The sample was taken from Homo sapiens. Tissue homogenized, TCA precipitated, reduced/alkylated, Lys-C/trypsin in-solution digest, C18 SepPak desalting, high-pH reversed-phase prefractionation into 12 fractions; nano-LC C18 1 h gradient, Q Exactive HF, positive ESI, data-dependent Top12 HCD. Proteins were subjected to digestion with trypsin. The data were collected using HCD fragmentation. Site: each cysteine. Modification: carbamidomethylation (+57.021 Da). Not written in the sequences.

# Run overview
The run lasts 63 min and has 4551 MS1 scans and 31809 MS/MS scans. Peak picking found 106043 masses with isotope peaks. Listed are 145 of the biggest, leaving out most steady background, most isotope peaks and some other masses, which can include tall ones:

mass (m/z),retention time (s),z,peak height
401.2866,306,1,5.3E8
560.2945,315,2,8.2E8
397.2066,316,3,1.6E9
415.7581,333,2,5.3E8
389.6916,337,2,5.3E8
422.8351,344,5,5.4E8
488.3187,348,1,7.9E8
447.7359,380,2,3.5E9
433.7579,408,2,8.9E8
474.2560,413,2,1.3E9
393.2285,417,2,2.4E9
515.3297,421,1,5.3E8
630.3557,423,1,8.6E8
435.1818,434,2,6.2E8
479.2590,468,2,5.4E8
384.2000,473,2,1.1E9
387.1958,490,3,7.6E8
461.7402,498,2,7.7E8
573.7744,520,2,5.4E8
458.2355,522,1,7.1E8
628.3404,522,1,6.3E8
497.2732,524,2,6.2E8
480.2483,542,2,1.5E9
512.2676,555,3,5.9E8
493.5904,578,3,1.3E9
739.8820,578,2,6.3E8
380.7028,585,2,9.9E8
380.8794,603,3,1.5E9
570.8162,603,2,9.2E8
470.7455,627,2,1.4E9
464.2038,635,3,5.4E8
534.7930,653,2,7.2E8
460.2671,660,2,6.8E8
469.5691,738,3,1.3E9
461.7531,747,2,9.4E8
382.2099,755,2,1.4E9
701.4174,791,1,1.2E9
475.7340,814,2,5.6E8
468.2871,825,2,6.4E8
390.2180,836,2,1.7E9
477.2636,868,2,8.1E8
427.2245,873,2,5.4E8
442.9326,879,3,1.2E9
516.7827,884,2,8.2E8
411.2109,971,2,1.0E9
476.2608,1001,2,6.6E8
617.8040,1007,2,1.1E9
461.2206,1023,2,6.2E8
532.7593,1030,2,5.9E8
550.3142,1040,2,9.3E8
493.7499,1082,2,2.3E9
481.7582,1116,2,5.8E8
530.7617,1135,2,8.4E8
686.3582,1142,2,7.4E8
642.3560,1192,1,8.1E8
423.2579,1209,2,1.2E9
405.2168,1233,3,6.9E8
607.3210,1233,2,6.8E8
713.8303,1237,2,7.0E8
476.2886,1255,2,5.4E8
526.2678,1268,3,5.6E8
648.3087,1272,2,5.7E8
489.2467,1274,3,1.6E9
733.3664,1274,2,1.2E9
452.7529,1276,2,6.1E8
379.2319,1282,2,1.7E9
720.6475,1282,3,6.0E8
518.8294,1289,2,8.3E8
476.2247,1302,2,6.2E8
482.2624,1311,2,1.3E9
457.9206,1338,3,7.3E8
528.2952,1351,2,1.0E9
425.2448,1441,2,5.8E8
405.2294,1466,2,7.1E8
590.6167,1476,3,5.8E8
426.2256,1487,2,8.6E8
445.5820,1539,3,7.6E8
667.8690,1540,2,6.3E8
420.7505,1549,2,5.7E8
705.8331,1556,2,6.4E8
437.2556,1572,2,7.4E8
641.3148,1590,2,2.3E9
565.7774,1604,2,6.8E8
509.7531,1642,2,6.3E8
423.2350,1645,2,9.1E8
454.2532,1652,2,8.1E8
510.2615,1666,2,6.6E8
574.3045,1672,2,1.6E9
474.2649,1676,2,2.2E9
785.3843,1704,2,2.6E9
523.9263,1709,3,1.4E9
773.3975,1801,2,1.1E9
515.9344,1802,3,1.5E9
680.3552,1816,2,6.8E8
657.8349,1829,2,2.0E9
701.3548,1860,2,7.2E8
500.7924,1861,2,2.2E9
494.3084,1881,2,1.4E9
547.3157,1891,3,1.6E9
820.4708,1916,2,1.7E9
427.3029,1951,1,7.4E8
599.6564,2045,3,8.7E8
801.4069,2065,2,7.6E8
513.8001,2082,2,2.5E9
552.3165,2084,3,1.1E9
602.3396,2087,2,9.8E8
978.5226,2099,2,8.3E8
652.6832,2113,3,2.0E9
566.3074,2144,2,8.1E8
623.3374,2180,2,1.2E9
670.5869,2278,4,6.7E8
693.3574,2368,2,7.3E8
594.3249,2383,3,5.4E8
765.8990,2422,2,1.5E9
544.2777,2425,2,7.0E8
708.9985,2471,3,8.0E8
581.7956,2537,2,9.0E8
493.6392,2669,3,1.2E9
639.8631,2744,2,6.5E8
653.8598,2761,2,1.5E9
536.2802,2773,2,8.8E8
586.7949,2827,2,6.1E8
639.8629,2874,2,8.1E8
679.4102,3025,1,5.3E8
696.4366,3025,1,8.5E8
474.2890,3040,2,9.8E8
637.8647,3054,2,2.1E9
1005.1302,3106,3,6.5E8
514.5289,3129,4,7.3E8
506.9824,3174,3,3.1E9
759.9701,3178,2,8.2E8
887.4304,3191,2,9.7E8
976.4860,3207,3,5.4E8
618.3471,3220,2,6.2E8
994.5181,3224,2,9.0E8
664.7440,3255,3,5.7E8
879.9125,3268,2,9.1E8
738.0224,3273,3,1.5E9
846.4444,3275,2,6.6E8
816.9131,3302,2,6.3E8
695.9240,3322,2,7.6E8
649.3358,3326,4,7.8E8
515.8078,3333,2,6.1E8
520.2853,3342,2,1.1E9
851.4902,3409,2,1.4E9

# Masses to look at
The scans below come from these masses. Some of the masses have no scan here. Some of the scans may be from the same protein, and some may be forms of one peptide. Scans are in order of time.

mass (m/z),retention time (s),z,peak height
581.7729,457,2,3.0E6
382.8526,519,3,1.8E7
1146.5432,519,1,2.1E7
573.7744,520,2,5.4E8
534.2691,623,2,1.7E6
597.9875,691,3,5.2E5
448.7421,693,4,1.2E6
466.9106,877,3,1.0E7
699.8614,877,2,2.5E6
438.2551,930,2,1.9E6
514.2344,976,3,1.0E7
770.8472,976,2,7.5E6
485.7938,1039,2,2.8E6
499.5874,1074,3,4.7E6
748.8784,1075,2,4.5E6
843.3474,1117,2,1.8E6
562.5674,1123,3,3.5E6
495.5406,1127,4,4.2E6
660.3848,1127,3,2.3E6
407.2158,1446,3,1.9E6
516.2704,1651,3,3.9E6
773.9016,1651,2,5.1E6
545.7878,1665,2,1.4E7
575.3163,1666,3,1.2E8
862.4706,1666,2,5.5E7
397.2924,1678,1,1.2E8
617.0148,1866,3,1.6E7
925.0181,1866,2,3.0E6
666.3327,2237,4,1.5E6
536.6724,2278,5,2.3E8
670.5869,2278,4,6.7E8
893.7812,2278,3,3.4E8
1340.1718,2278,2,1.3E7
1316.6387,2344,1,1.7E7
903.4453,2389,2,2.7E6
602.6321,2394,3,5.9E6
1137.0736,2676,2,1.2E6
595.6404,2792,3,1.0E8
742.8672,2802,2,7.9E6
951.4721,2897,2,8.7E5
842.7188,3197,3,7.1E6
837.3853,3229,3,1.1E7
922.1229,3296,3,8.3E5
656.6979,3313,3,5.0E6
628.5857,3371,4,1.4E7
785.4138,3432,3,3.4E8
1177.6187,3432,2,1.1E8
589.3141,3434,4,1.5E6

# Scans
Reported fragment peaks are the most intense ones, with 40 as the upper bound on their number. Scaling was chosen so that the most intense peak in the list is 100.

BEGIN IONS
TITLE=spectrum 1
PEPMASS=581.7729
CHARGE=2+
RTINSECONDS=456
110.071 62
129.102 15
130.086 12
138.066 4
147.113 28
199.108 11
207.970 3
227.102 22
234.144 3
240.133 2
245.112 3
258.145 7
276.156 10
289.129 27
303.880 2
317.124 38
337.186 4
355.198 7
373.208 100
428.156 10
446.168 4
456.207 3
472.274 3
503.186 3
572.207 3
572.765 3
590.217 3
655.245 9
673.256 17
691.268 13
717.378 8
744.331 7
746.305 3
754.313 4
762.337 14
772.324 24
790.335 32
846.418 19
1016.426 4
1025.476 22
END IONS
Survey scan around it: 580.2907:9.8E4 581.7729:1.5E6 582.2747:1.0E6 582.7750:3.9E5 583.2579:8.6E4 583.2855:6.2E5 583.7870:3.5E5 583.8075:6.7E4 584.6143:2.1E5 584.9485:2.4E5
Candidates: unidentified

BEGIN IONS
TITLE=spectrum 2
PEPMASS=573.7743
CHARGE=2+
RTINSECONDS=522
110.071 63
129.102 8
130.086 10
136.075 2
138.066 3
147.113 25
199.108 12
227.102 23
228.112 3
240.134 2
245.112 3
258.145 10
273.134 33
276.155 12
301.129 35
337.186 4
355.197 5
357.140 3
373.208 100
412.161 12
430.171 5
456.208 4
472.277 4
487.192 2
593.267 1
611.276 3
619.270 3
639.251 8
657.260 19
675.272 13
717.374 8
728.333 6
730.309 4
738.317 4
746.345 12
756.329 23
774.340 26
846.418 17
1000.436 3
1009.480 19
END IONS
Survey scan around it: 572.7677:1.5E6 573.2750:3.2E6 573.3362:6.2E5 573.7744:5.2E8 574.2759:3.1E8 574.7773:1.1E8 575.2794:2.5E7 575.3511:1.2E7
Candidates:
#1 HYEGSTVPEK [high, 99%]
Peak assignments:
imm. H 110.071
y1-H2O+ 129.102
y1-NH3+ 130.086
imm. Y 136.075
y1+ 147.113
internal-PE-CO 199.108
internal-PE 227.102
y2-H2O+ 258.145
a2+ 273.134
y2+ 276.155
b2+ 301.129
y3-H2O+ 355.197
y3+ 373.208
b3-H2O+ 412.161
b3+ 430.171
y4+ 472.277
b4+ 487.192
b6-H2O+ 657.260
b6+ 675.272
y7+ 717.374
a7+ 746.345
b7-H2O+ 756.329
b7+ 774.340
y8+ 846.418
b9+ 1000.436
y9+ 1009.480

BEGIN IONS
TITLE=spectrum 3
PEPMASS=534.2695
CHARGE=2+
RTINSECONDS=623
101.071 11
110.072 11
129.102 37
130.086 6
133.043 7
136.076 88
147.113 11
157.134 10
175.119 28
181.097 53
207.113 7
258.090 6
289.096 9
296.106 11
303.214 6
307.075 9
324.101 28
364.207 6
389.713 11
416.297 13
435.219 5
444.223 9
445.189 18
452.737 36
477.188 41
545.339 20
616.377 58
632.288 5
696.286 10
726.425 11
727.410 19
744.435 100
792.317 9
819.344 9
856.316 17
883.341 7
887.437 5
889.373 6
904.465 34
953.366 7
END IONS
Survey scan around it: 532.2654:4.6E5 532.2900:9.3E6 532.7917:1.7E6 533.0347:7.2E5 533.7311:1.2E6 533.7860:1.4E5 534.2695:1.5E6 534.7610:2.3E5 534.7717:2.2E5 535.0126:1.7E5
Candidates:
#1 YCQAELKR [high, 99%]
Peak assignments:
imm. Q 101.071
imm. C(cam) 133.043
imm. Y 136.076
y1+ 175.119
internal-CQ 289.096
a2+ 296.106
y2+ 303.214
b2+ 324.101
y6-NH3++ 364.207
y3+ 416.297
y7-NH3++ 444.223
y7++ 452.737
y4+ 545.339
y5+ 616.377
y6-H2O+ 726.425
y6-NH3+ 727.410
y6+ 744.435
y7-NH3+ 887.437
y7+ 904.465

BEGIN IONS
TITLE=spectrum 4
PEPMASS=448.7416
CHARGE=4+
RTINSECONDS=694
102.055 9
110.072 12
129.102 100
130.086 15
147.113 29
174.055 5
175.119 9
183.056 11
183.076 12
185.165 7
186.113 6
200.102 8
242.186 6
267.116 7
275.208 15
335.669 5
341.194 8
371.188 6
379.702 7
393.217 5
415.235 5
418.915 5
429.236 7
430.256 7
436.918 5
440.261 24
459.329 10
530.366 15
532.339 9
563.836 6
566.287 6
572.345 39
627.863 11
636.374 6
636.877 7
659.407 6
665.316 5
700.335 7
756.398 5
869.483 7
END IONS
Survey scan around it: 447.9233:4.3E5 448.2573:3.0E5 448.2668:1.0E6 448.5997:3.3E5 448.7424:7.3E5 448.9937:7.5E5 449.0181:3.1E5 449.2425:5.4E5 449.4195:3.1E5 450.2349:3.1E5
Candidates:
#1 KRPASM(ox)AVM(ox)EGDLVKK [fairly high, 90%]
Peak assignments:
imm. E 102.055
y1-H2O+ 129.102
y1-NH3+ 130.086
y1+ 147.113
y2+ 275.208
b6-NH3++ 335.669
b7-NH3++ 371.188
b7++ 379.702
b8++ 429.236
y6+ 659.407

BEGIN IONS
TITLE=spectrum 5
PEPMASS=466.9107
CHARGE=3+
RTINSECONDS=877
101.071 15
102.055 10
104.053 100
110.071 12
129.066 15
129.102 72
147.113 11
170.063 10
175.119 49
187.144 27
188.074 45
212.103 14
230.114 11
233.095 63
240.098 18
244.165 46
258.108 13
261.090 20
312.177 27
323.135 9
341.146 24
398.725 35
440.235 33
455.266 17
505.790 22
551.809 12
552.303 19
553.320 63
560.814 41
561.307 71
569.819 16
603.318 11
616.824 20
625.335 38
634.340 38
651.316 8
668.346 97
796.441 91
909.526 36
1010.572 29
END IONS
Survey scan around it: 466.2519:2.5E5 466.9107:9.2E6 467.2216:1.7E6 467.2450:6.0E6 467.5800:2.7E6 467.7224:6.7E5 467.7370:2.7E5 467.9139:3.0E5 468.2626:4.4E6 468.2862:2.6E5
Candidates:
#1 MEQTIKDLQHR [high, 99%]
Peak assignments:
imm. Q 101.071
imm. E 102.055
imm. M 104.053
imm. H 110.071
y1+ 175.119
internal-QT-H2O 212.103
internal-QT 230.114
a2+ 233.095
internal-EQ-H2O 240.098
internal-EQ 258.108
b2+ 261.090
y2+ 312.177
y6++ 398.725
y3+ 440.235
y7++ 455.266
y8++ 505.790
y4+ 553.320
y9-H2O++ 560.814
y9-NH3++ 561.307
y9++ 569.819
y10-H2O++ 625.335
y10++ 634.340
y5-NH3+ 651.316
y5+ 668.346
y6+ 796.441
y7+ 909.526
y8+ 1010.572

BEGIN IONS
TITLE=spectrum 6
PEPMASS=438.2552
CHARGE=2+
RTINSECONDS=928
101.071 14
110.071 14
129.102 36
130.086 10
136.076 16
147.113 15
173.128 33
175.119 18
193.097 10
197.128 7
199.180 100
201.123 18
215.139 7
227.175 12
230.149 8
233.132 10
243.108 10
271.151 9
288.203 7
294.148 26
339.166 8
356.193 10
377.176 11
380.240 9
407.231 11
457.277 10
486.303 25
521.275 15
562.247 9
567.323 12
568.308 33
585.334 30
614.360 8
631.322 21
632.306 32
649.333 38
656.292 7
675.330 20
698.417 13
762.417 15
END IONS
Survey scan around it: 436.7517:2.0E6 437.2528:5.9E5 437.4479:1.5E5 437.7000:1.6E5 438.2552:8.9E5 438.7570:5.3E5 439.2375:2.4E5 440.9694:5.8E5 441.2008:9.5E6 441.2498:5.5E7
Candidates:
#1 LIQNIM(ox)K [high, 99%]
Peak assignments:
imm. Q 101.071
y1-H2O+ 129.102
y1-NH3+ 130.086
y1+ 147.113
a2+ 199.180
b2+ 227.175
y2-CH4SO+ 230.149
y2+ 294.148
internal-IQN 356.193
y3+ 407.231
y4-CH4SO+ 457.277
y4+ 521.275
y5-CH4SO+ 585.334
y5-NH3+ 632.306
y5+ 649.333
y6-CH4SO+ 698.417
y6+ 762.417

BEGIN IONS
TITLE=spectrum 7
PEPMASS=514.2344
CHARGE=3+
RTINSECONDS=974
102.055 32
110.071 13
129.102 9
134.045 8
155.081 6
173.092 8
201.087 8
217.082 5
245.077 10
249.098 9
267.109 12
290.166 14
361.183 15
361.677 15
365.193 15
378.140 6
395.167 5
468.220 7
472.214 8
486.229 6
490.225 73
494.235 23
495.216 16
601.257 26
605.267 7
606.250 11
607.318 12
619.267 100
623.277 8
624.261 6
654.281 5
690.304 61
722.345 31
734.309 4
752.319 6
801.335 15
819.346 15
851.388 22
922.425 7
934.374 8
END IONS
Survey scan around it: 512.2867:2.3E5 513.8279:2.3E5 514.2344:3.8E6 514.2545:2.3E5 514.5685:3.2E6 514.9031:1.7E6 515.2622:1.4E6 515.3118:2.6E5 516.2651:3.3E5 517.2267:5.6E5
Candidates:
#1 VQHELDEAEERAD [high, 99%]
Peak assignments:
imm. E 102.055
imm. H 110.071
y1+ 134.045
internal-EA-CO 173.092
internal-EA 201.087
internal-DE-CO 217.082
internal-DE 245.077
internal-HE-H2O 249.098
internal-HE 267.109
y3+ 361.183
b6++ 361.677
b3+ 365.193
internal-QHE 395.167
y4-H2O+ 472.214
internal-AEER 486.229
y4+ 490.225
b4+ 494.235
internal-HELD 495.216
y5-H2O+ 601.257
b5+ 607.318
y5+ 619.267
y6+ 690.304
b6+ 722.345
y7-H2O+ 801.335
y7+ 819.346
b7+ 851.388
b8+ 922.425
y8+ 934.374

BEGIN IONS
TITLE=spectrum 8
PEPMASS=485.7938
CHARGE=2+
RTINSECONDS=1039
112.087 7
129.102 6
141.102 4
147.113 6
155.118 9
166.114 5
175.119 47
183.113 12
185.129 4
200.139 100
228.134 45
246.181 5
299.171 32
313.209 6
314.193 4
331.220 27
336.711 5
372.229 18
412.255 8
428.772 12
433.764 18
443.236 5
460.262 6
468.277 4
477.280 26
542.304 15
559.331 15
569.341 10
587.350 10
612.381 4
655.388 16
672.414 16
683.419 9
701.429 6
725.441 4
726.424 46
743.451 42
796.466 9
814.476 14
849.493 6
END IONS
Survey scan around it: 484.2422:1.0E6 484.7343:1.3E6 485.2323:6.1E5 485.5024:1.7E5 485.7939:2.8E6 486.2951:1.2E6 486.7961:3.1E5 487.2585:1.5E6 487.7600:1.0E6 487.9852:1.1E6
Candidates:
#1 NIAIVERR [high, 99%]
Peak assignments:
imm. R-NH3 112.087
y1+ 175.119
internal-IA 185.129
a2+ 200.139
b2+ 228.134
b3+ 299.171
y2-H2O+ 313.209
y2-NH3+ 314.193
y2+ 331.220
y5++ 336.711
y6++ 372.229
b4+ 412.255
y7++ 428.772
y3-NH3+ 443.236
y3+ 460.262
prec-NH3++ 477.280
y4-NH3+ 542.304
y4+ 559.331
y5-NH3+ 655.388
y5+ 672.414
y6-H2O+ 725.441
y6-NH3+ 726.424
y6+ 743.451
b7+ 796.466

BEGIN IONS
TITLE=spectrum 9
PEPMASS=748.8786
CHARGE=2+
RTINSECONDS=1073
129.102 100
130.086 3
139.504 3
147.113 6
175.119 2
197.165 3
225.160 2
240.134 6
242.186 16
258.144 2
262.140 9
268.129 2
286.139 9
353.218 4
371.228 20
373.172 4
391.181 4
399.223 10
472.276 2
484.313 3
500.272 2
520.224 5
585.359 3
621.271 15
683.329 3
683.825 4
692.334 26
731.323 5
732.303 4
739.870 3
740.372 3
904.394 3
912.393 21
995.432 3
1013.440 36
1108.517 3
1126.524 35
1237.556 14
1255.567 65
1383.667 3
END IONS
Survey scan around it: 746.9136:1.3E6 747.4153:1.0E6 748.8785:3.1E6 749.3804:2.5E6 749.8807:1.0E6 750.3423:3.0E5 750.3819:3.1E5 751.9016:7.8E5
Candidates:
#1 IKELTYQTEEDK [high, 99%]
Peak assignments:
y1-H2O+ 129.102
y1-NH3+ 130.086
y1+ 147.113
b2-NH3+ 225.160
internal-KE-H2O 240.134
b2+ 242.186
internal-KE 258.144
y2+ 262.140
b3-H2O+ 353.218
b3+ 371.228
y3-H2O+ 373.172
y3+ 391.181
internal-KELT 472.276
b4+ 484.313
y4+ 520.224
b5+ 585.359
y5+ 621.271
y11-H2O++ 683.329
y11-NH3++ 683.825
y11++ 692.334
y6-H2O+ 731.323
y6-NH3+ 732.303
prec-H2O++ 739.870
prec-H2O++ M+1 740.372
y7+ 912.393
y8-H2O+ 995.432
y8+ 1013.440
y9-H2O+ 1108.517
y9+ 1126.524
y10-H2O+ 1237.556
y10+ 1255.567
y11+ 1383.667

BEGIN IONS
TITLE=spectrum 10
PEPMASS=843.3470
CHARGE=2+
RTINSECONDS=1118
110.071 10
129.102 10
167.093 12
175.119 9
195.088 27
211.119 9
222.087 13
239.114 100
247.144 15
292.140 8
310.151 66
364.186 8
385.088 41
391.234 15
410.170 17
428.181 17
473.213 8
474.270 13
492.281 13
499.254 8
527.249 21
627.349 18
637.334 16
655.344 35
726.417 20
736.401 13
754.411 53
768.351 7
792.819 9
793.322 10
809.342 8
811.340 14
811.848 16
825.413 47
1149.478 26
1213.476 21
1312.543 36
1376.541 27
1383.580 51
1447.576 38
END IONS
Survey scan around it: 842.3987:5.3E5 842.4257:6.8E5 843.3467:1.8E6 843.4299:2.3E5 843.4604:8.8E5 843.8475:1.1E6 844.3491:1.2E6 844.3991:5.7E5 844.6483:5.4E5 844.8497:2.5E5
Candidates:
#1 THAYGW(diox)ESEAAM(ox)ER [low, 40%]
#2 something unlisted [low, 60%]
Peak assignments:
imm. H 110.071
y1+ 175.119
a2+ 211.119
b2+ 239.114
b3-H2O+ 292.140
b3+ 310.151
b4+ 473.213
y13++ 792.819
y13++ M+1 793.322
y7+ 809.342
y10-CH4SO+ 1149.478
y10+ 1213.476
y11-CH4SO+ 1312.543
y11+ 1376.541
y12-CH4SO+ 1383.580
y12+ 1447.576

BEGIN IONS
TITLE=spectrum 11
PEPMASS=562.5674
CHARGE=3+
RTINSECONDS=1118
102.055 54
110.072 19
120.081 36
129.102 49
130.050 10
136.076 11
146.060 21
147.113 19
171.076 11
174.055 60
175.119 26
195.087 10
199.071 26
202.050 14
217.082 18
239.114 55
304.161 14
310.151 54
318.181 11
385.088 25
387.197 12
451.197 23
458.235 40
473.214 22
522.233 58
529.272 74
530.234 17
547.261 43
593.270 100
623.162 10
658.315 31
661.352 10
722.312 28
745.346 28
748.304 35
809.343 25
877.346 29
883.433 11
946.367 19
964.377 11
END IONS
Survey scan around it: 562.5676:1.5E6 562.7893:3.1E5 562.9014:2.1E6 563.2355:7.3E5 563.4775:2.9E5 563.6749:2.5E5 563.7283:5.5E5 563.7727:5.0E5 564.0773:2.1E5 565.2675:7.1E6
Candidates:
#1 THAYGW(diox)ESEAAM(ox)ER [fairly high, 90%]
Peak assignments:
imm. E 102.055
imm. H 110.072
imm. Y 136.076
y1+ 175.119
internal-ES-H2O 199.071
internal-ES 217.082
b2+ 239.114
y2+ 304.161
b3+ 310.151
y3-CH4SO+ 387.197
y3+ 451.197
y4-CH4SO+ 458.235
b4+ 473.214
y4+ 522.233
y5-CH4SO+ 529.272
b5+ 530.234
y5+ 593.270
y6-CH4SO+ 658.315
y6+ 722.312
y7-CH4SO+ 745.346
b6+ 748.304
y7+ 809.343
b7+ 877.346
b8-H2O+ 946.367
b8+ 964.377

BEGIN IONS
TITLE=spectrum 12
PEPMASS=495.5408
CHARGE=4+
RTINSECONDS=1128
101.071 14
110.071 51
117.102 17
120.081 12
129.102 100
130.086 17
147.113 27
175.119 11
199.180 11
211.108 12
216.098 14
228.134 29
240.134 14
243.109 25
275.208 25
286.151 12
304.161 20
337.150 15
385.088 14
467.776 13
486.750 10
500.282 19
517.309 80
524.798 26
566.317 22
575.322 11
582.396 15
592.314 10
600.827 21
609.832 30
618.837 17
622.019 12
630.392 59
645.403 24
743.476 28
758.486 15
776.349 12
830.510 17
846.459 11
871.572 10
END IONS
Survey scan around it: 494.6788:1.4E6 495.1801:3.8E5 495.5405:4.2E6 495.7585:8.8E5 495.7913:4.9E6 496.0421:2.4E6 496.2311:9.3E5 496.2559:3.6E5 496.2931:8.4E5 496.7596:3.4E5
Candidates:
#1 VQLLHSQNTSLINQKKK [fairly high, 90%]
Peak assignments:
imm. Q 101.071
imm. H 110.071
y1-H2O+ 129.102
y1-NH3+ 130.086
y1+ 147.113
b2-NH3+ 211.108
b2+ 228.134
y2+ 275.208
y5+ 645.403
y6+ 758.486
y7+ 871.572

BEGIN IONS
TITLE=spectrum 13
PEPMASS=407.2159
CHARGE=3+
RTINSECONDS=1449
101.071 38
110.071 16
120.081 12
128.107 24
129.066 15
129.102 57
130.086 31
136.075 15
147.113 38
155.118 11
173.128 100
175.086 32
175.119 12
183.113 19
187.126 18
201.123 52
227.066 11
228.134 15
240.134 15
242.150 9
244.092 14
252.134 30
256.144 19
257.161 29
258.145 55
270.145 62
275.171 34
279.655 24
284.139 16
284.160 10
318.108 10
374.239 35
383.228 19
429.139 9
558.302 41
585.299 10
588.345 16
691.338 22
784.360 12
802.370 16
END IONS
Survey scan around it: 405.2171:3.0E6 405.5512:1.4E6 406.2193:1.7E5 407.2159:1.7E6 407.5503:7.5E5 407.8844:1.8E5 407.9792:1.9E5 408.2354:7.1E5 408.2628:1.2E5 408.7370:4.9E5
Candidates:
#1 VTSIQDW(ox)VQK [medium, 75%]
#2 something unlisted [very low, 25%]
Peak assignments:
imm. Q 101.071
y1-H2O+ 129.102
y1-NH3+ 130.086
y1+ 147.113
a2+ 173.128
b2-H2O+ 183.113
b2+ 201.123
internal-VQ 228.134
internal-IQ 242.150
internal-QD 244.092
y2-H2O+ 257.161
y2-NH3+ 258.145
b3-H2O+ 270.145
y2+ 275.171
internal-DW(ox) 318.108
y3+ 374.239
b4-H2O+ 383.228
y4-H2O+ 558.302
y5+ 691.338
y6-NH3+ 802.370

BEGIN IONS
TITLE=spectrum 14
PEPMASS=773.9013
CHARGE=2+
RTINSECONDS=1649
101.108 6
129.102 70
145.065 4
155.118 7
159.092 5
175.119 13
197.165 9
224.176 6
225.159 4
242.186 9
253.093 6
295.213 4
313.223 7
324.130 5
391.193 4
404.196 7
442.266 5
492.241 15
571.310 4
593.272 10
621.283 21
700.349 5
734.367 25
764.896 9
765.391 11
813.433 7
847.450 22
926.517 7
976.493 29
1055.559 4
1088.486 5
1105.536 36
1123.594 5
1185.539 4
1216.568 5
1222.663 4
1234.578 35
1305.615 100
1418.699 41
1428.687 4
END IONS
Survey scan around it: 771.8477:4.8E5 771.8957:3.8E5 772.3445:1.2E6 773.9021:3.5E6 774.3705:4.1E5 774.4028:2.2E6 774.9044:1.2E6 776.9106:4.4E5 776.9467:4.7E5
Candidates:
#1 KLAEQ(deam)ELIETSER [high, 99%]
Peak assignments:
a1+ 101.108
y1+ 175.119
b2-H2O+ 224.176
b2-NH3+ 225.159
b2+ 242.186
b3-H2O+ 295.213
b3+ 313.223
y3+ 391.193
b4+ 442.266
y4+ 492.241
b5+ 571.310
y5+ 621.283
b6+ 700.349
y6+ 734.367
prec-H2O++ 764.896
prec-NH3++ 765.391
b7+ 813.433
y7+ 847.450
b8+ 926.517
y8+ 976.493
b9+ 1055.559
y9+ 1105.536
y10-H2O+ 1216.568
y10+ 1234.578
y11+ 1305.615
y12+ 1418.699

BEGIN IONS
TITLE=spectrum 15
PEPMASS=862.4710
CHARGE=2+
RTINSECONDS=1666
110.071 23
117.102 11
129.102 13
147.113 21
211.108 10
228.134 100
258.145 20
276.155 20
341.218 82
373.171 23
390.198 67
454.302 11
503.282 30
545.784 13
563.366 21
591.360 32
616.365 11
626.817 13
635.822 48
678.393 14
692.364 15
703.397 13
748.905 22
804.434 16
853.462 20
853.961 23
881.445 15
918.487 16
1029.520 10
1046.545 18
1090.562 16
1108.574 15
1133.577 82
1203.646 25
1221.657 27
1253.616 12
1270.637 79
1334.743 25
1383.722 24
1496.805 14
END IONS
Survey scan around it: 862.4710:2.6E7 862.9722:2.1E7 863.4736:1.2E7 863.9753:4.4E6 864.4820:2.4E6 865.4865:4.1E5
Compared with scan 12, this peptide measures about 255.21 Da lighter. The peaks in common include scan 12's b2+ and y1+. Shifted by that mass: scan 12's y5+ to 390.198 (y3+ here), y6+ to 503.282 (y4+ here), y7+ to 616.365 (y5+ here).
Candidates:
#1 VQLLHSQNTSLINQ(deam)K [high, 99%]
Peak assignments:
imm. H 110.071
y1-H2O+ 129.102
y1+ 147.113
b2-NH3+ 211.108
b2+ 228.134
y2-H2O+ 258.145
y2+ 276.155
b3+ 341.218
y3-NH3+ 373.171
y3+ 390.198
b4+ 454.302
y4+ 503.282
b10-H2O++ 545.784
a5+ 563.366
b5+ 591.360
y5+ 616.365
y11-H2O++ 626.817
y11++ 635.822
b6+ 678.393
y12++ 692.364
y6+ 703.397
y13++ 748.905
prec-H2O++ 853.462
prec-NH3++ 853.961
y8+ 918.487
y9-NH3+ 1029.520
y9+ 1046.545
b10-H2O+ 1090.562
b10+ 1108.574
y10+ 1133.577
b11-H2O+ 1203.646
b11+ 1221.657
y11-NH3+ 1253.616
y11+ 1270.637
b12+ 1334.743
y12+ 1383.722
y13+ 1496.805

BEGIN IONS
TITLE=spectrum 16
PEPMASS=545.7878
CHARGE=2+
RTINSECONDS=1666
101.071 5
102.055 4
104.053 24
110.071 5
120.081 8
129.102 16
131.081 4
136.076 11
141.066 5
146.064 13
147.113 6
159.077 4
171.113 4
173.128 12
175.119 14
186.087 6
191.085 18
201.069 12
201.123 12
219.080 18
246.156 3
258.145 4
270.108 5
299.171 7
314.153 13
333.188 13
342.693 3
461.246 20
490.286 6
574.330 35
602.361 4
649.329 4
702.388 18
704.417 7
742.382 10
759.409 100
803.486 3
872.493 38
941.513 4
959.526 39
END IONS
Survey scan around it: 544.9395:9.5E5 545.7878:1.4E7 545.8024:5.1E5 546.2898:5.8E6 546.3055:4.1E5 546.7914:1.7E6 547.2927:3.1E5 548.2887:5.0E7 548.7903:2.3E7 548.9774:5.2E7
Candidates:
#1 MSLGQLQSAR [high, 99%]
Peak assignments:
imm. Q 101.071
imm. M 104.053
internal-SA-CO 131.081
internal-SA-H2O 141.066
internal-SA 159.077
internal-LG 171.113
internal-SL-CO 173.128
y1+ 175.119
internal-GQ 186.087
a2+ 191.085
b2-H2O+ 201.069
internal-SL 201.123
b2+ 219.080
y2+ 246.156
internal-SLG 258.145
internal-LGQ 299.171
b3-H2O+ 314.153
y3+ 333.188
y6-H2O++ 342.693
y4+ 461.246
y5+ 574.330
y6+ 702.388
y7-NH3+ 742.382
y7+ 759.409
y8+ 872.493
y9-H2O+ 941.513
y9+ 959.526

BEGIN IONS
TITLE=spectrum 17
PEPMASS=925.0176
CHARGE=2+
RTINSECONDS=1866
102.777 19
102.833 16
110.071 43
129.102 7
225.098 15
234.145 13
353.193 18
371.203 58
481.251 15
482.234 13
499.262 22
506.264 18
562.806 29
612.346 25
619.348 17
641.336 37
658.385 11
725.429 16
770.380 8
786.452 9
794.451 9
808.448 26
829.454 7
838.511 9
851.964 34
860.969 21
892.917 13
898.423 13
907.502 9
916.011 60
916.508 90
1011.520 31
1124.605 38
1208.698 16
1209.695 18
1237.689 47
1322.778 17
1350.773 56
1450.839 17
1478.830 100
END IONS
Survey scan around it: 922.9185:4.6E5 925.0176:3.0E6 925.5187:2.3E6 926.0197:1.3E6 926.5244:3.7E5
Candidates:
#1 RQQLDEQILLLQHSK [high, 99%]
Peak assignments:
imm. H 110.071
y1-H2O+ 129.102
internal-HS 225.098
y2+ 234.145
y3-H2O+ 353.193
y3+ 371.203
y4-H2O+ 481.251
y4-NH3+ 482.234
y4+ 499.262
b8++ 506.264
b9++ 562.806
y5+ 612.346
b10++ 619.348
b5+ 641.336
y6+ 725.429
b6+ 770.380
b13++ 808.448
y7+ 838.511
b14++ 851.964
prec-H2O++ 916.011
prec-NH3++ 916.508
b8+ 1011.520
b9+ 1124.605
y10+ 1208.698
a10+ 1209.695
b10+ 1237.689
a11+ 1322.778
b11+ 1350.773
a12+ 1450.839
b12+ 1478.830

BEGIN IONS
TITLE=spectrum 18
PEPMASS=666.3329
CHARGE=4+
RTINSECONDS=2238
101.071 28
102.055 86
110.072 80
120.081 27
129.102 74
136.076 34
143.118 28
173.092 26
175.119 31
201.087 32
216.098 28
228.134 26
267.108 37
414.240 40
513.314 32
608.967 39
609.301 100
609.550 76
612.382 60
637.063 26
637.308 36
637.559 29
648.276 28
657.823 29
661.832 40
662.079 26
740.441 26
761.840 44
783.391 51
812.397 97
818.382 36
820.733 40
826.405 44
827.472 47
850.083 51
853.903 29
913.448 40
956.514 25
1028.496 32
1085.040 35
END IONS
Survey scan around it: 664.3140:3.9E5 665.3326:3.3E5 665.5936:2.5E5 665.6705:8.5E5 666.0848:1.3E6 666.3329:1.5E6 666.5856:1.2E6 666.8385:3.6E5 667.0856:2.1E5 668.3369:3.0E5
Candidates:
#1 VQHELDEAEERADIAESQVN(-nh3)KLR [medium, 70%]
#2 something unlisted [very low, 30%]
Peak assignments:
imm. Q 101.071
imm. E 102.055
imm. H 110.072
internal-EA-CO 173.092
y1+ 175.119
internal-EA 201.087
internal-SQ 216.098
b2+ 228.134
internal-HE 267.108
y7++ 414.240
y4+ 513.314
y21++++ 609.550
y5+ 612.382
prec-H2O++++ 661.832
prec-NH3++++ 662.079
y6+ 740.441
b13++ 761.840
y21+++ 812.397
b14++ 818.382
y7+ 827.472
b15++ 853.903
y8+ 956.514
y18++ 1028.496
y19++ 1085.040

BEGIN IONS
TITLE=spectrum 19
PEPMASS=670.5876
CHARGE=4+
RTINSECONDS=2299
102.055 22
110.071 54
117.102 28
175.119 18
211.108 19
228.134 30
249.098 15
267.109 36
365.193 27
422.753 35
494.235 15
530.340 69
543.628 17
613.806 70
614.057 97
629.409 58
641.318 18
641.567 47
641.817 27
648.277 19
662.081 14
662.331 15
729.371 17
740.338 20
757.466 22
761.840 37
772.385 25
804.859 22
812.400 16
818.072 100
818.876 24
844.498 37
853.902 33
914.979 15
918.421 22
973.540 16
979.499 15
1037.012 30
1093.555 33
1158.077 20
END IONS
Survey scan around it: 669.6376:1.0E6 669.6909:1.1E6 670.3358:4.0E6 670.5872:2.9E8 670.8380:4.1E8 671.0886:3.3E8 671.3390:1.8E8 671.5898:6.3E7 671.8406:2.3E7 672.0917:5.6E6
Candidates:
#1 VQHELDEAEERADIAESQVNKLR [high, 99%]
Peak assignments:
imm. E 102.055
imm. H 110.071
y1+ 175.119
b2-NH3+ 211.108
b2+ 228.134
internal-HE-H2O 249.098
internal-HE 267.109
b3+ 365.193
y7++ 422.753
b4+ 494.235
y4+ 530.340
y14+++ 543.628
y21++++ 613.806
y21++++ M+1 614.057
y5+ 629.409
y19+++ 729.371
y6+ 757.466
b13++ 761.840
y20+++ 772.385
y21+++ 818.072
y7+ 844.498
b15++ 853.902
y16++ 914.979
b16++ 918.421
y8+ 973.540
y17++ 979.499
y18++ 1037.012
y19++ 1093.555
y20++ 1158.077

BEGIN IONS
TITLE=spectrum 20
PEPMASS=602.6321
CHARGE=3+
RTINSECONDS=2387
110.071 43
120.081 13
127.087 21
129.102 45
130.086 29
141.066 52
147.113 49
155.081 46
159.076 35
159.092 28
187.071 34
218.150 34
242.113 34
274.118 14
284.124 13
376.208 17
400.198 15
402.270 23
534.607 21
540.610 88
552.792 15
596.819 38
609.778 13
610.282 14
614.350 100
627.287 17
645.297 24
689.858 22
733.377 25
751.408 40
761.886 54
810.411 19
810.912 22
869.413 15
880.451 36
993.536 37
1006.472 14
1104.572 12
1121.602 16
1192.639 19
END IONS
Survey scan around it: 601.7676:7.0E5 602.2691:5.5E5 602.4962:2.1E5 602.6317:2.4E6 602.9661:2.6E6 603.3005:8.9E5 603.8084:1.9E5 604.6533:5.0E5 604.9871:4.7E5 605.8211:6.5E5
Candidates:
#1 ADPGSWAQLEHPDALAK [high, 99%]
Peak assignments:
imm. H 110.071
internal-PG-CO 127.087
y1-H2O+ 129.102
y1-NH3+ 130.086
y1+ 147.113
internal-PG 155.081
a2+ 159.076
imm. W 159.092
b2+ 187.071
y2+ 218.150
internal-PGS 242.113
internal-SW 274.118
b3+ 284.124
y7++ 376.208
y4+ 402.270
y15+++ 540.610
y10-NH3++ 552.792
y11++ 596.819
y6+ 614.350
internal-PGSWAQ 627.287
b12++ 645.297
y12++ 689.858
y13++ 733.377
y7+ 751.408
y14++ 761.886
y15++ 810.411
y15++ M+1 810.912
y8+ 880.451
y9+ 993.536
y10-NH3+ 1104.572
y10+ 1121.602
y11+ 1192.639

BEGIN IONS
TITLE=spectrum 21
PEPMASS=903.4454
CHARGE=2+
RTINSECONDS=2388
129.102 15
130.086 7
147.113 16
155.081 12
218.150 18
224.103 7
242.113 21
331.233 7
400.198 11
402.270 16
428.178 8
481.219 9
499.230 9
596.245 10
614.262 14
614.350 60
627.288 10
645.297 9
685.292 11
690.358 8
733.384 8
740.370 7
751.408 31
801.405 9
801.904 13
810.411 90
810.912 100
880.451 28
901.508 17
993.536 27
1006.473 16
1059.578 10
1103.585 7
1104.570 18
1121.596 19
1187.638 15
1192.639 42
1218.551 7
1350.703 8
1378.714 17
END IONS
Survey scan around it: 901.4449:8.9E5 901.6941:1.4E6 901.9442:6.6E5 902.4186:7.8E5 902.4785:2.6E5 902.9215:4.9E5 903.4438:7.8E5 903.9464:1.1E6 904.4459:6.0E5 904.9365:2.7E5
The same neutral mass as scan 20, in a different charge state and at about the same time. Recurring here: that scan's y4+, y6+, y7+, y8+, y9+, y10+, y11+ and y15++.
Candidates:
#1 ADPGSWAQLEHPDALAK [high, 99%]
Peak assignments:
y1-H2O+ 129.102
y1-NH3+ 130.086
y1+ 147.113
internal-PG 155.081
y2+ 218.150
internal-PGS-H2O 224.103
internal-PGS 242.113
y3+ 331.233
y4+ 402.270
b5+ 428.178
internal-PGSWA 499.230
b6-H2O+ 596.245
b6+ 614.262
y6+ 614.350
internal-PGSWAQ 627.288
b12++ 645.297
b7+ 685.292
y7+ 751.408
y15-H2O++ 801.405
y15-NH3++ 801.904
y15++ 810.411
y15++ M+1 810.912
y8+ 880.451
y9+ 993.536
y10-H2O+ 1103.585
y10-NH3+ 1104.570
y10+ 1121.596
y11+ 1192.639
y12+ 1378.714

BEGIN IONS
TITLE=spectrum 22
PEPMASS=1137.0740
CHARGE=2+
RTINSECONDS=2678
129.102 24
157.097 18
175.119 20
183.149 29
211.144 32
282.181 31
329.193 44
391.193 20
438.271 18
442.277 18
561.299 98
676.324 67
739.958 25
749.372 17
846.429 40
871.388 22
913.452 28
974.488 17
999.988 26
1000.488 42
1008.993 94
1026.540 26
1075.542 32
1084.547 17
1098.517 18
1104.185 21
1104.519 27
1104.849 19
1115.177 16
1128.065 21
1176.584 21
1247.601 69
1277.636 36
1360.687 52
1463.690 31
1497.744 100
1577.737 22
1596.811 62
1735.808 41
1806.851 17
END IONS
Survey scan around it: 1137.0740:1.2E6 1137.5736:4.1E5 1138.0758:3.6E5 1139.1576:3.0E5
Candidates:
#1 SQTFNVVHLYQEQQELPGR [fairly high, 90%]
Peak assignments:
y1+ 175.119
y3+ 329.193
y4+ 442.277
y12++ 749.372
b8+ 913.452
b9+ 1026.540
y9+ 1084.547
prec-H2O++ 1128.065
y10+ 1247.601
y11+ 1360.687
y12+ 1497.744
y13+ 1596.811

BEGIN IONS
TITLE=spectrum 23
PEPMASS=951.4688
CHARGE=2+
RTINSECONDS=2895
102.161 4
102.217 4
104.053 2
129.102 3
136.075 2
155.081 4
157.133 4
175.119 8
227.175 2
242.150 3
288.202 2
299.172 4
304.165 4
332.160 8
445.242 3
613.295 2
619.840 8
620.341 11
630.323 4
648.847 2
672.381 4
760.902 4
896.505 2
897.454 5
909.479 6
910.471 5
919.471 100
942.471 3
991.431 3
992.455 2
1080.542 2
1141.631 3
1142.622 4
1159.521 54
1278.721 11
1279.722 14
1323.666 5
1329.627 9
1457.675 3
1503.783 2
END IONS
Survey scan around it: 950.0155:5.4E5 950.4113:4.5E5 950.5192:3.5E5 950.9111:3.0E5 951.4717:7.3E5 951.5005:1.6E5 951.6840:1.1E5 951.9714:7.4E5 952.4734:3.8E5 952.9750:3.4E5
Candidates:
#1 W(diox)LLQGIPAGTAEEEEAR [low, 40%]
#2 something unlisted [low, 60%]
Peak assignments:
y1+ 175.119
internal-LQG 299.172
a2+ 304.165
b2+ 332.160
b3+ 445.242
b5-NH3+ 613.295
b5+ 630.323
y9+ 991.431
y11+ 1159.521
y13+ 1329.627
y14+ 1457.675

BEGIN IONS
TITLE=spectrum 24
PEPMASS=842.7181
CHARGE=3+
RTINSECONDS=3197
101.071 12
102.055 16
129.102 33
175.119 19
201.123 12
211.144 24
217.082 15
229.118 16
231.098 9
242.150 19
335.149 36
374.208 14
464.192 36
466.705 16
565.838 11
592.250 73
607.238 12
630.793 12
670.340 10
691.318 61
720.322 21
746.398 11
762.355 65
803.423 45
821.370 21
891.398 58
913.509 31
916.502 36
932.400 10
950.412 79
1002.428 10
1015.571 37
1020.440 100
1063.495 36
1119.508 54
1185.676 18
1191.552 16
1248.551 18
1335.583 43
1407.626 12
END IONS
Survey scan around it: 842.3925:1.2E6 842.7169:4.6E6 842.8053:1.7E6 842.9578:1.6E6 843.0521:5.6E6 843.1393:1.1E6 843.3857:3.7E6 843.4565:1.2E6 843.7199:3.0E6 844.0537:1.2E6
Candidates:
#1 KM(ox)ESDLTQ(deam)LQSEVEEAVQECR [high, 99%]
Peak assignments:
imm. Q 101.071
imm. E 102.055
y1+ 175.119
internal-DL-CO 201.123
internal-ES 217.082
internal-DL 229.118
internal-TQ(deam) 231.098
internal-LQ 242.150
y2+ 335.149
y3+ 464.192
b8-H2O++ 466.705
y4+ 592.250
b5+ 607.238
b11-H2O++ 630.793
y5+ 691.318
b6+ 720.322
y6+ 762.355
b7+ 821.370
y7+ 891.398
b8-H2O+ 932.400
b8+ 950.412
y8-H2O+ 1002.428
y8+ 1020.440
b9+ 1063.495
y9+ 1119.508
b10+ 1191.552
y10+ 1248.551
y11+ 1335.583
b12+ 1407.626

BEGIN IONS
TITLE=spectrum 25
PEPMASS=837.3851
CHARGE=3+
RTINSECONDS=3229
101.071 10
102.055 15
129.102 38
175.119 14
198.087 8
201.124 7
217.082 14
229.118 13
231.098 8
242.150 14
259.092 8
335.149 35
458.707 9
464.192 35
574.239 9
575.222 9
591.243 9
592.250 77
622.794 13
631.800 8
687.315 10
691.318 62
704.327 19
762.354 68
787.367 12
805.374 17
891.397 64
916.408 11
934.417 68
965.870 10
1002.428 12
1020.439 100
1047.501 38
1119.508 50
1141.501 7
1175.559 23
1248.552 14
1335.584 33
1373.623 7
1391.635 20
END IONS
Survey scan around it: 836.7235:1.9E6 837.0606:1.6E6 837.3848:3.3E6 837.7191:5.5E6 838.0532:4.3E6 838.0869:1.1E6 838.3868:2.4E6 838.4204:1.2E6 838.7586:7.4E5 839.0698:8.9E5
Against scan 24, this peptide measures about 16.00 Da lighter. The peaks in common include that scan's y4+, y5+, y6+, y7+, y8+, y9+, y10+ and y11+. Moved by the same mass: that scan's b5+ to 591.243, b6+ to 704.327, b7+ to 805.374, b8+ to 934.417, b9+ to 1047.501.
Candidates:
#1 KMESDLTQ(deam)LQSEVEEAVQECR [high, 99%]
Peak assignments:
imm. Q 101.071
imm. E 102.055
y1+ 175.119
internal-DL-CO 201.124
internal-ES 217.082
internal-DL 229.118
internal-TQ(deam) 231.098
internal-LQ 242.150
internal-EE 259.092
y2+ 335.149
b8-H2O++ 458.707
y3+ 464.192
y4-H2O+ 574.239
y4-NH3+ 575.222
b5+ 591.243
y4+ 592.250
b11-H2O++ 622.794
b11++ 631.800
y5+ 691.318
b6+ 704.327
y6+ 762.354
b7-H2O+ 787.367
b7+ 805.374
y7+ 891.397
b8-H2O+ 916.408
b8+ 934.417
y8-H2O+ 1002.428
y8+ 1020.439
b9+ 1047.501
y9+ 1119.508
b10+ 1175.559
y10+ 1248.552
y11+ 1335.584
b12-H2O+ 1373.623
b12+ 1391.635

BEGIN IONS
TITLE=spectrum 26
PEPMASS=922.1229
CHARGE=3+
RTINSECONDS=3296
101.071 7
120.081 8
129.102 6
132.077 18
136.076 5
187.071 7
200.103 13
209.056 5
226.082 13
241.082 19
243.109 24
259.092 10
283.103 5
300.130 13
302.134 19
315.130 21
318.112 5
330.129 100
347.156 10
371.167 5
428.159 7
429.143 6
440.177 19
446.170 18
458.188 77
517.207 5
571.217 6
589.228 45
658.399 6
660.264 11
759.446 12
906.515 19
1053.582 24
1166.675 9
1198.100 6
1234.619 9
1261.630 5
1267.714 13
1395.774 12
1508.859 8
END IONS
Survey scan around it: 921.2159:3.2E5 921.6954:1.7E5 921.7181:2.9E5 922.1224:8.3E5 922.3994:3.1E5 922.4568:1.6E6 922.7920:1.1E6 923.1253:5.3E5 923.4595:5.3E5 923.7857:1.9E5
Candidates:
#1 NQGATCYM(ox)NSLLQTLFFTNQLRK [high, 99%]
Peak assignments:
imm. Q 101.071
imm. F 120.081
y1-H2O+ 129.102
imm. Y 136.076
b2-NH3+ 226.082
b2+ 243.109
b3-NH3+ 283.103
b3+ 300.130
b4+ 371.167
y5+ 658.399
y6+ 759.446
y7+ 906.515
y8+ 1053.582
y9+ 1166.675
y21++ 1261.630
y10+ 1267.714
y11+ 1395.774
y12+ 1508.859

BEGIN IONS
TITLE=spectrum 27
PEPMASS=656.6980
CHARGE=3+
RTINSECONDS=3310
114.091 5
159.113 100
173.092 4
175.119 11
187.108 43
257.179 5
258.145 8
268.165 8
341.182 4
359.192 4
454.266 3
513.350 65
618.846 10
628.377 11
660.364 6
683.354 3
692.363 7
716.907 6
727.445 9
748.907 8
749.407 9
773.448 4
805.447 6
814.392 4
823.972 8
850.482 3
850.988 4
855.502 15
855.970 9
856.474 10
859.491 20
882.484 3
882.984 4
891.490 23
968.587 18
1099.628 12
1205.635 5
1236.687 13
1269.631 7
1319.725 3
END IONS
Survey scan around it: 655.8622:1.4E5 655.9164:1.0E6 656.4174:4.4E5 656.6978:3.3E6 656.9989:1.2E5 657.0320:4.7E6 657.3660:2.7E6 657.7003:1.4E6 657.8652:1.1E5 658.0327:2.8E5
Candidates:
#1 SVATLLM(ox)HMLQVDPLKR [high, 99%]
Peak assignments:
a2+ 159.113
internal-AT 173.092
y1+ 175.119
b2+ 187.108
y4++ 257.179
b3+ 258.145
b4-H2O+ 341.182
b4+ 359.192
b5-H2O+ 454.266
y4+ 513.350
y10++ 618.846
y5+ 628.377
y11-CH4SO++ 660.364
y11-H2O++ 683.354
y11++ 692.363
y12-CH4SO++ 716.907
y6+ 727.445
y12++ 748.907
y12++ M+1 749.407
y13-CH4SO++ 773.448
y13++ 805.447
y14-CH4SO++ 823.972
y7+ 855.502
y14++ 855.970
y14++ M+1 856.474
y15-CH4SO++ 859.491
y15-H2O++ 882.484
y15-NH3++ 882.984
y15++ 891.490
y8+ 968.587
y9+ 1099.628
y10+ 1236.687
y11-CH4SO+ 1319.725

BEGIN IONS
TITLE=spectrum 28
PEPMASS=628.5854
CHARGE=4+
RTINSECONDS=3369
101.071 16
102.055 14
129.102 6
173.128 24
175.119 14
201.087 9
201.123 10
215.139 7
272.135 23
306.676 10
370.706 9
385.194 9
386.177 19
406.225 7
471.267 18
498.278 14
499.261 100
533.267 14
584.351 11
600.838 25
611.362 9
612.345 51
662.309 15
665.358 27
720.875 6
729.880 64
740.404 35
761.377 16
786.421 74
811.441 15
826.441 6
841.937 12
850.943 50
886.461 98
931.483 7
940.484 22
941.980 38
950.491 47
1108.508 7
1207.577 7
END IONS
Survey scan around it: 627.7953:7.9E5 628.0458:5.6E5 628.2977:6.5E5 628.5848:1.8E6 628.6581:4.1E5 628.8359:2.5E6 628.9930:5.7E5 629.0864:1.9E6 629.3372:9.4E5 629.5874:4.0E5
Candidates:
#1 RN(deam)NLLQAELEELRAVVEQTER [medium, 80%]
#2 RNN(deam)LLQAELEELRAVVEQTER [very low, 10%]
Peak assignments (top candidate):
imm. Q 101.071
imm. E 102.055
y1+ 175.119
internal-AE 201.087
b2+ 272.135
b5++ 306.676
b6++ 370.706
b3+ 386.177
b7++ 406.225
a4+ 471.267
b4+ 499.261
y4+ 533.267
a5+ 584.351
y10++ 600.838
b5+ 612.345
y5+ 662.309
y11++ 665.358
y12-H2O++ 720.875
y12++ 729.880
b6+ 740.404
y6+ 761.377
y13++ 786.421
b7+ 811.441
b14++ 826.441
y14-H2O++ 841.937
y14++ 850.943
y15++ 886.461
y8+ 931.483
b8+ 940.484
y16-NH3++ 941.980
y16++ 950.491

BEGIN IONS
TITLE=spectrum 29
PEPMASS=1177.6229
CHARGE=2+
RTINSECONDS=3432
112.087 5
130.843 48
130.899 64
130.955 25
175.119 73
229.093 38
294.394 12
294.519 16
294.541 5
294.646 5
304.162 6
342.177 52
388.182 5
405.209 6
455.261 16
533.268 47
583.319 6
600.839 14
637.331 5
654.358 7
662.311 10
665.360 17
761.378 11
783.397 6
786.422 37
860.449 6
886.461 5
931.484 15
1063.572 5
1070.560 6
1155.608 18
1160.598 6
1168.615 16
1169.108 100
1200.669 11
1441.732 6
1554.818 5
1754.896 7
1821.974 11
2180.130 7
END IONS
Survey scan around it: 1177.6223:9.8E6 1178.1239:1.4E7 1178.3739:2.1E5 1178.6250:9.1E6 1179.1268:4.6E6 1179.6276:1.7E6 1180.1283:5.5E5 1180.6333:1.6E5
Candidates:
#1 NNLLQAELEELRAVVEQTER [high, 99%]
Peak assignments:
imm. R-NH3 112.087
y1+ 175.119
b2+ 229.093
y2+ 304.162
b3+ 342.177
y3-NH3+ 388.182
y3+ 405.209
b4+ 455.261
y4+ 533.268
b5+ 583.319
y10++ 600.839
b6-NH3+ 637.331
b6+ 654.358
y5+ 662.311
y11++ 665.360
y6+ 761.378
b7+ 783.397
y13++ 786.422
y7+ 860.449
y15++ 886.461
y8+ 931.484
y18++ 1063.572
y9-NH3+ 1070.560
prec-H2O++ 1168.615
prec-NH3++ 1169.108
y10+ 1200.669
y12-NH3+ 1441.732
y13-NH3+ 1554.818
y15-NH3+ 1754.896
b16+ 1821.974
b19+ 2180.130

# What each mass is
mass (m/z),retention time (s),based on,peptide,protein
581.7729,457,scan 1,unknown,-
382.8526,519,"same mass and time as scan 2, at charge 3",HYEGSTVPEK,HP
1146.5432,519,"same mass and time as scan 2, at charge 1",HYEGSTVPEK,HP
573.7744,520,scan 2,HYEGSTVPEK,HP
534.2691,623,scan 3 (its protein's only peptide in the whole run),YCQAELKR,GBP7 (or a close relative) (rests on one peptide)
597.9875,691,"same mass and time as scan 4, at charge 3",KRPASM(ox)AVM(ox)EGDLVKK,ARHGAP17
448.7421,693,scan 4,KRPASM(ox)AVM(ox)EGDLVKK,ARHGAP17
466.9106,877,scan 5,MEQTIKDLQHR,MYH6 (or a close relative)
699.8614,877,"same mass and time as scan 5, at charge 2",MEQTIKDLQHR,MYH6 (or a close relative)
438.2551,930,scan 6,LIQNIM(ox)K,NFS1
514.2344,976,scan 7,VQHELDEAEERAD,MYH6 (or a close relative)
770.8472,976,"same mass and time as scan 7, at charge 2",VQHELDEAEERAD,MYH6 (or a close relative)
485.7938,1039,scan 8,NIAIVERR,MYH6 (or a close relative)
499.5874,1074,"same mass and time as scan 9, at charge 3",IKELTYQTEEDK,MYH6
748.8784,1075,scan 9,IKELTYQTEEDK,MYH6
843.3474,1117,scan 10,THAYGW(diox)ESEAAM(ox)ER (only a guess),"NFS1, if the peptide is right"
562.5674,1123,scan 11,THAYGW(diox)ESEAAM(ox)ER,NFS1
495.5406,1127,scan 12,VQLLHSQNTSLINQKKK,MYH6 (or a close relative)
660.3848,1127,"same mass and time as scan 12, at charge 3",VQLLHSQNTSLINQKKK,MYH6 (or a close relative)
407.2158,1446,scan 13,VTSIQDW(ox)VQK (uncertain),"HP, if the peptide is right"
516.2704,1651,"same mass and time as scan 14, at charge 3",KLAEQ(deam)ELIETSER,MYH6 (or a close relative)
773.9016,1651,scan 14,KLAEQ(deam)ELIETSER,MYH6 (or a close relative)
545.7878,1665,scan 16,MSLGQLQSAR,LMCD1
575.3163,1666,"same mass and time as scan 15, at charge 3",VQLLHSQNTSLINQ(deam)K,MYH6 (or a close relative)
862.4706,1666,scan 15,VQLLHSQNTSLINQ(deam)K,MYH6 (or a close relative)
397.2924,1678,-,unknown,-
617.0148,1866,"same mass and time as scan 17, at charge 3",RQQLDEQILLLQHSK,PALM2AKAP2
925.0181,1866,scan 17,RQQLDEQILLLQHSK,PALM2AKAP2
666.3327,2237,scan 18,VQHELDEAEERADIAESQVN(-nh3)KLR (uncertain),"MYH6 (or a close relative), if the peptide is right"
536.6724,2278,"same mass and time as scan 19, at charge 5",VQHELDEAEERADIAESQVNKLR,MYH6 (or a close relative)
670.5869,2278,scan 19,VQHELDEAEERADIAESQVNKLR,MYH6 (or a close relative)
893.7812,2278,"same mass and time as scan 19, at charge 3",VQHELDEAEERADIAESQVNKLR,MYH6 (or a close relative)
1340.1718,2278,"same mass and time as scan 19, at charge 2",VQHELDEAEERADIAESQVNKLR,MYH6 (or a close relative)
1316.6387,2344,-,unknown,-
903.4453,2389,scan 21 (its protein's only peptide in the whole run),ADPGSWAQLEHPDALAK,ITGB1BP2 (rests on one peptide)
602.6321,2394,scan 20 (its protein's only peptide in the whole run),ADPGSWAQLEHPDALAK,ITGB1BP2 (rests on one peptide)
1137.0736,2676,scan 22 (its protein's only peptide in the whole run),SQTFNVVHLYQEQQELPGR,BTNL9 (rests on one peptide)
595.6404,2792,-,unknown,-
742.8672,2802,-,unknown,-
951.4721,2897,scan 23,W(diox)LLQGIPAGTAEEEEAR (only a guess),"PALM2AKAP2, if the peptide is right"
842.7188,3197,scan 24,KM(ox)ESDLTQ(deam)LQSEVEEAVQECR,MYH6
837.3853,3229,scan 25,KMESDLTQ(deam)LQSEVEEAVQECR,MYH6
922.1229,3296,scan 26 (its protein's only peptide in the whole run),NQGATCYM(ox)NSLLQTLFFTNQLRK,USP7 (rests on one peptide)
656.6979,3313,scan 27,SVATLLM(ox)HMLQVDPLKR,PRKAA2
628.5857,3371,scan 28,RN(deam)NLLQAELEELRAVVEQTER (site uncertain),MYH6 (or a close relative)
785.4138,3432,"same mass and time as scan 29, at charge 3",NNLLQAELEELRAVVEQTER,MYH6 (or a close relative)
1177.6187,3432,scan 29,NNLLQAELEELRAVVEQTER,MYH6 (or a close relative)
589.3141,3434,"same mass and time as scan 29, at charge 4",NNLLQAELEELRAVVEQTER,MYH6 (or a close relative)

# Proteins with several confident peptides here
- Scans 5, 7, 8, 9, 12, 14, 15, 19, 24, 25, 28 and 29: 11 peptides of Myosin-6 (MYH6, P13533). These scans cover residues 1672-1699, 1702-1751, 1788-1798, 1849-1860 and 1901-1923 of its 1939 residues. 9 of the peptides could also come from a close relative. Scan 18 may belong here too.
- Scans 6 and 11: 2 peptides of Cysteine desulfurase (NFS1, Q9Y697). These scans cover residues 92-105 and 329-335 of its 457 residues. Scan 10 may belong here too.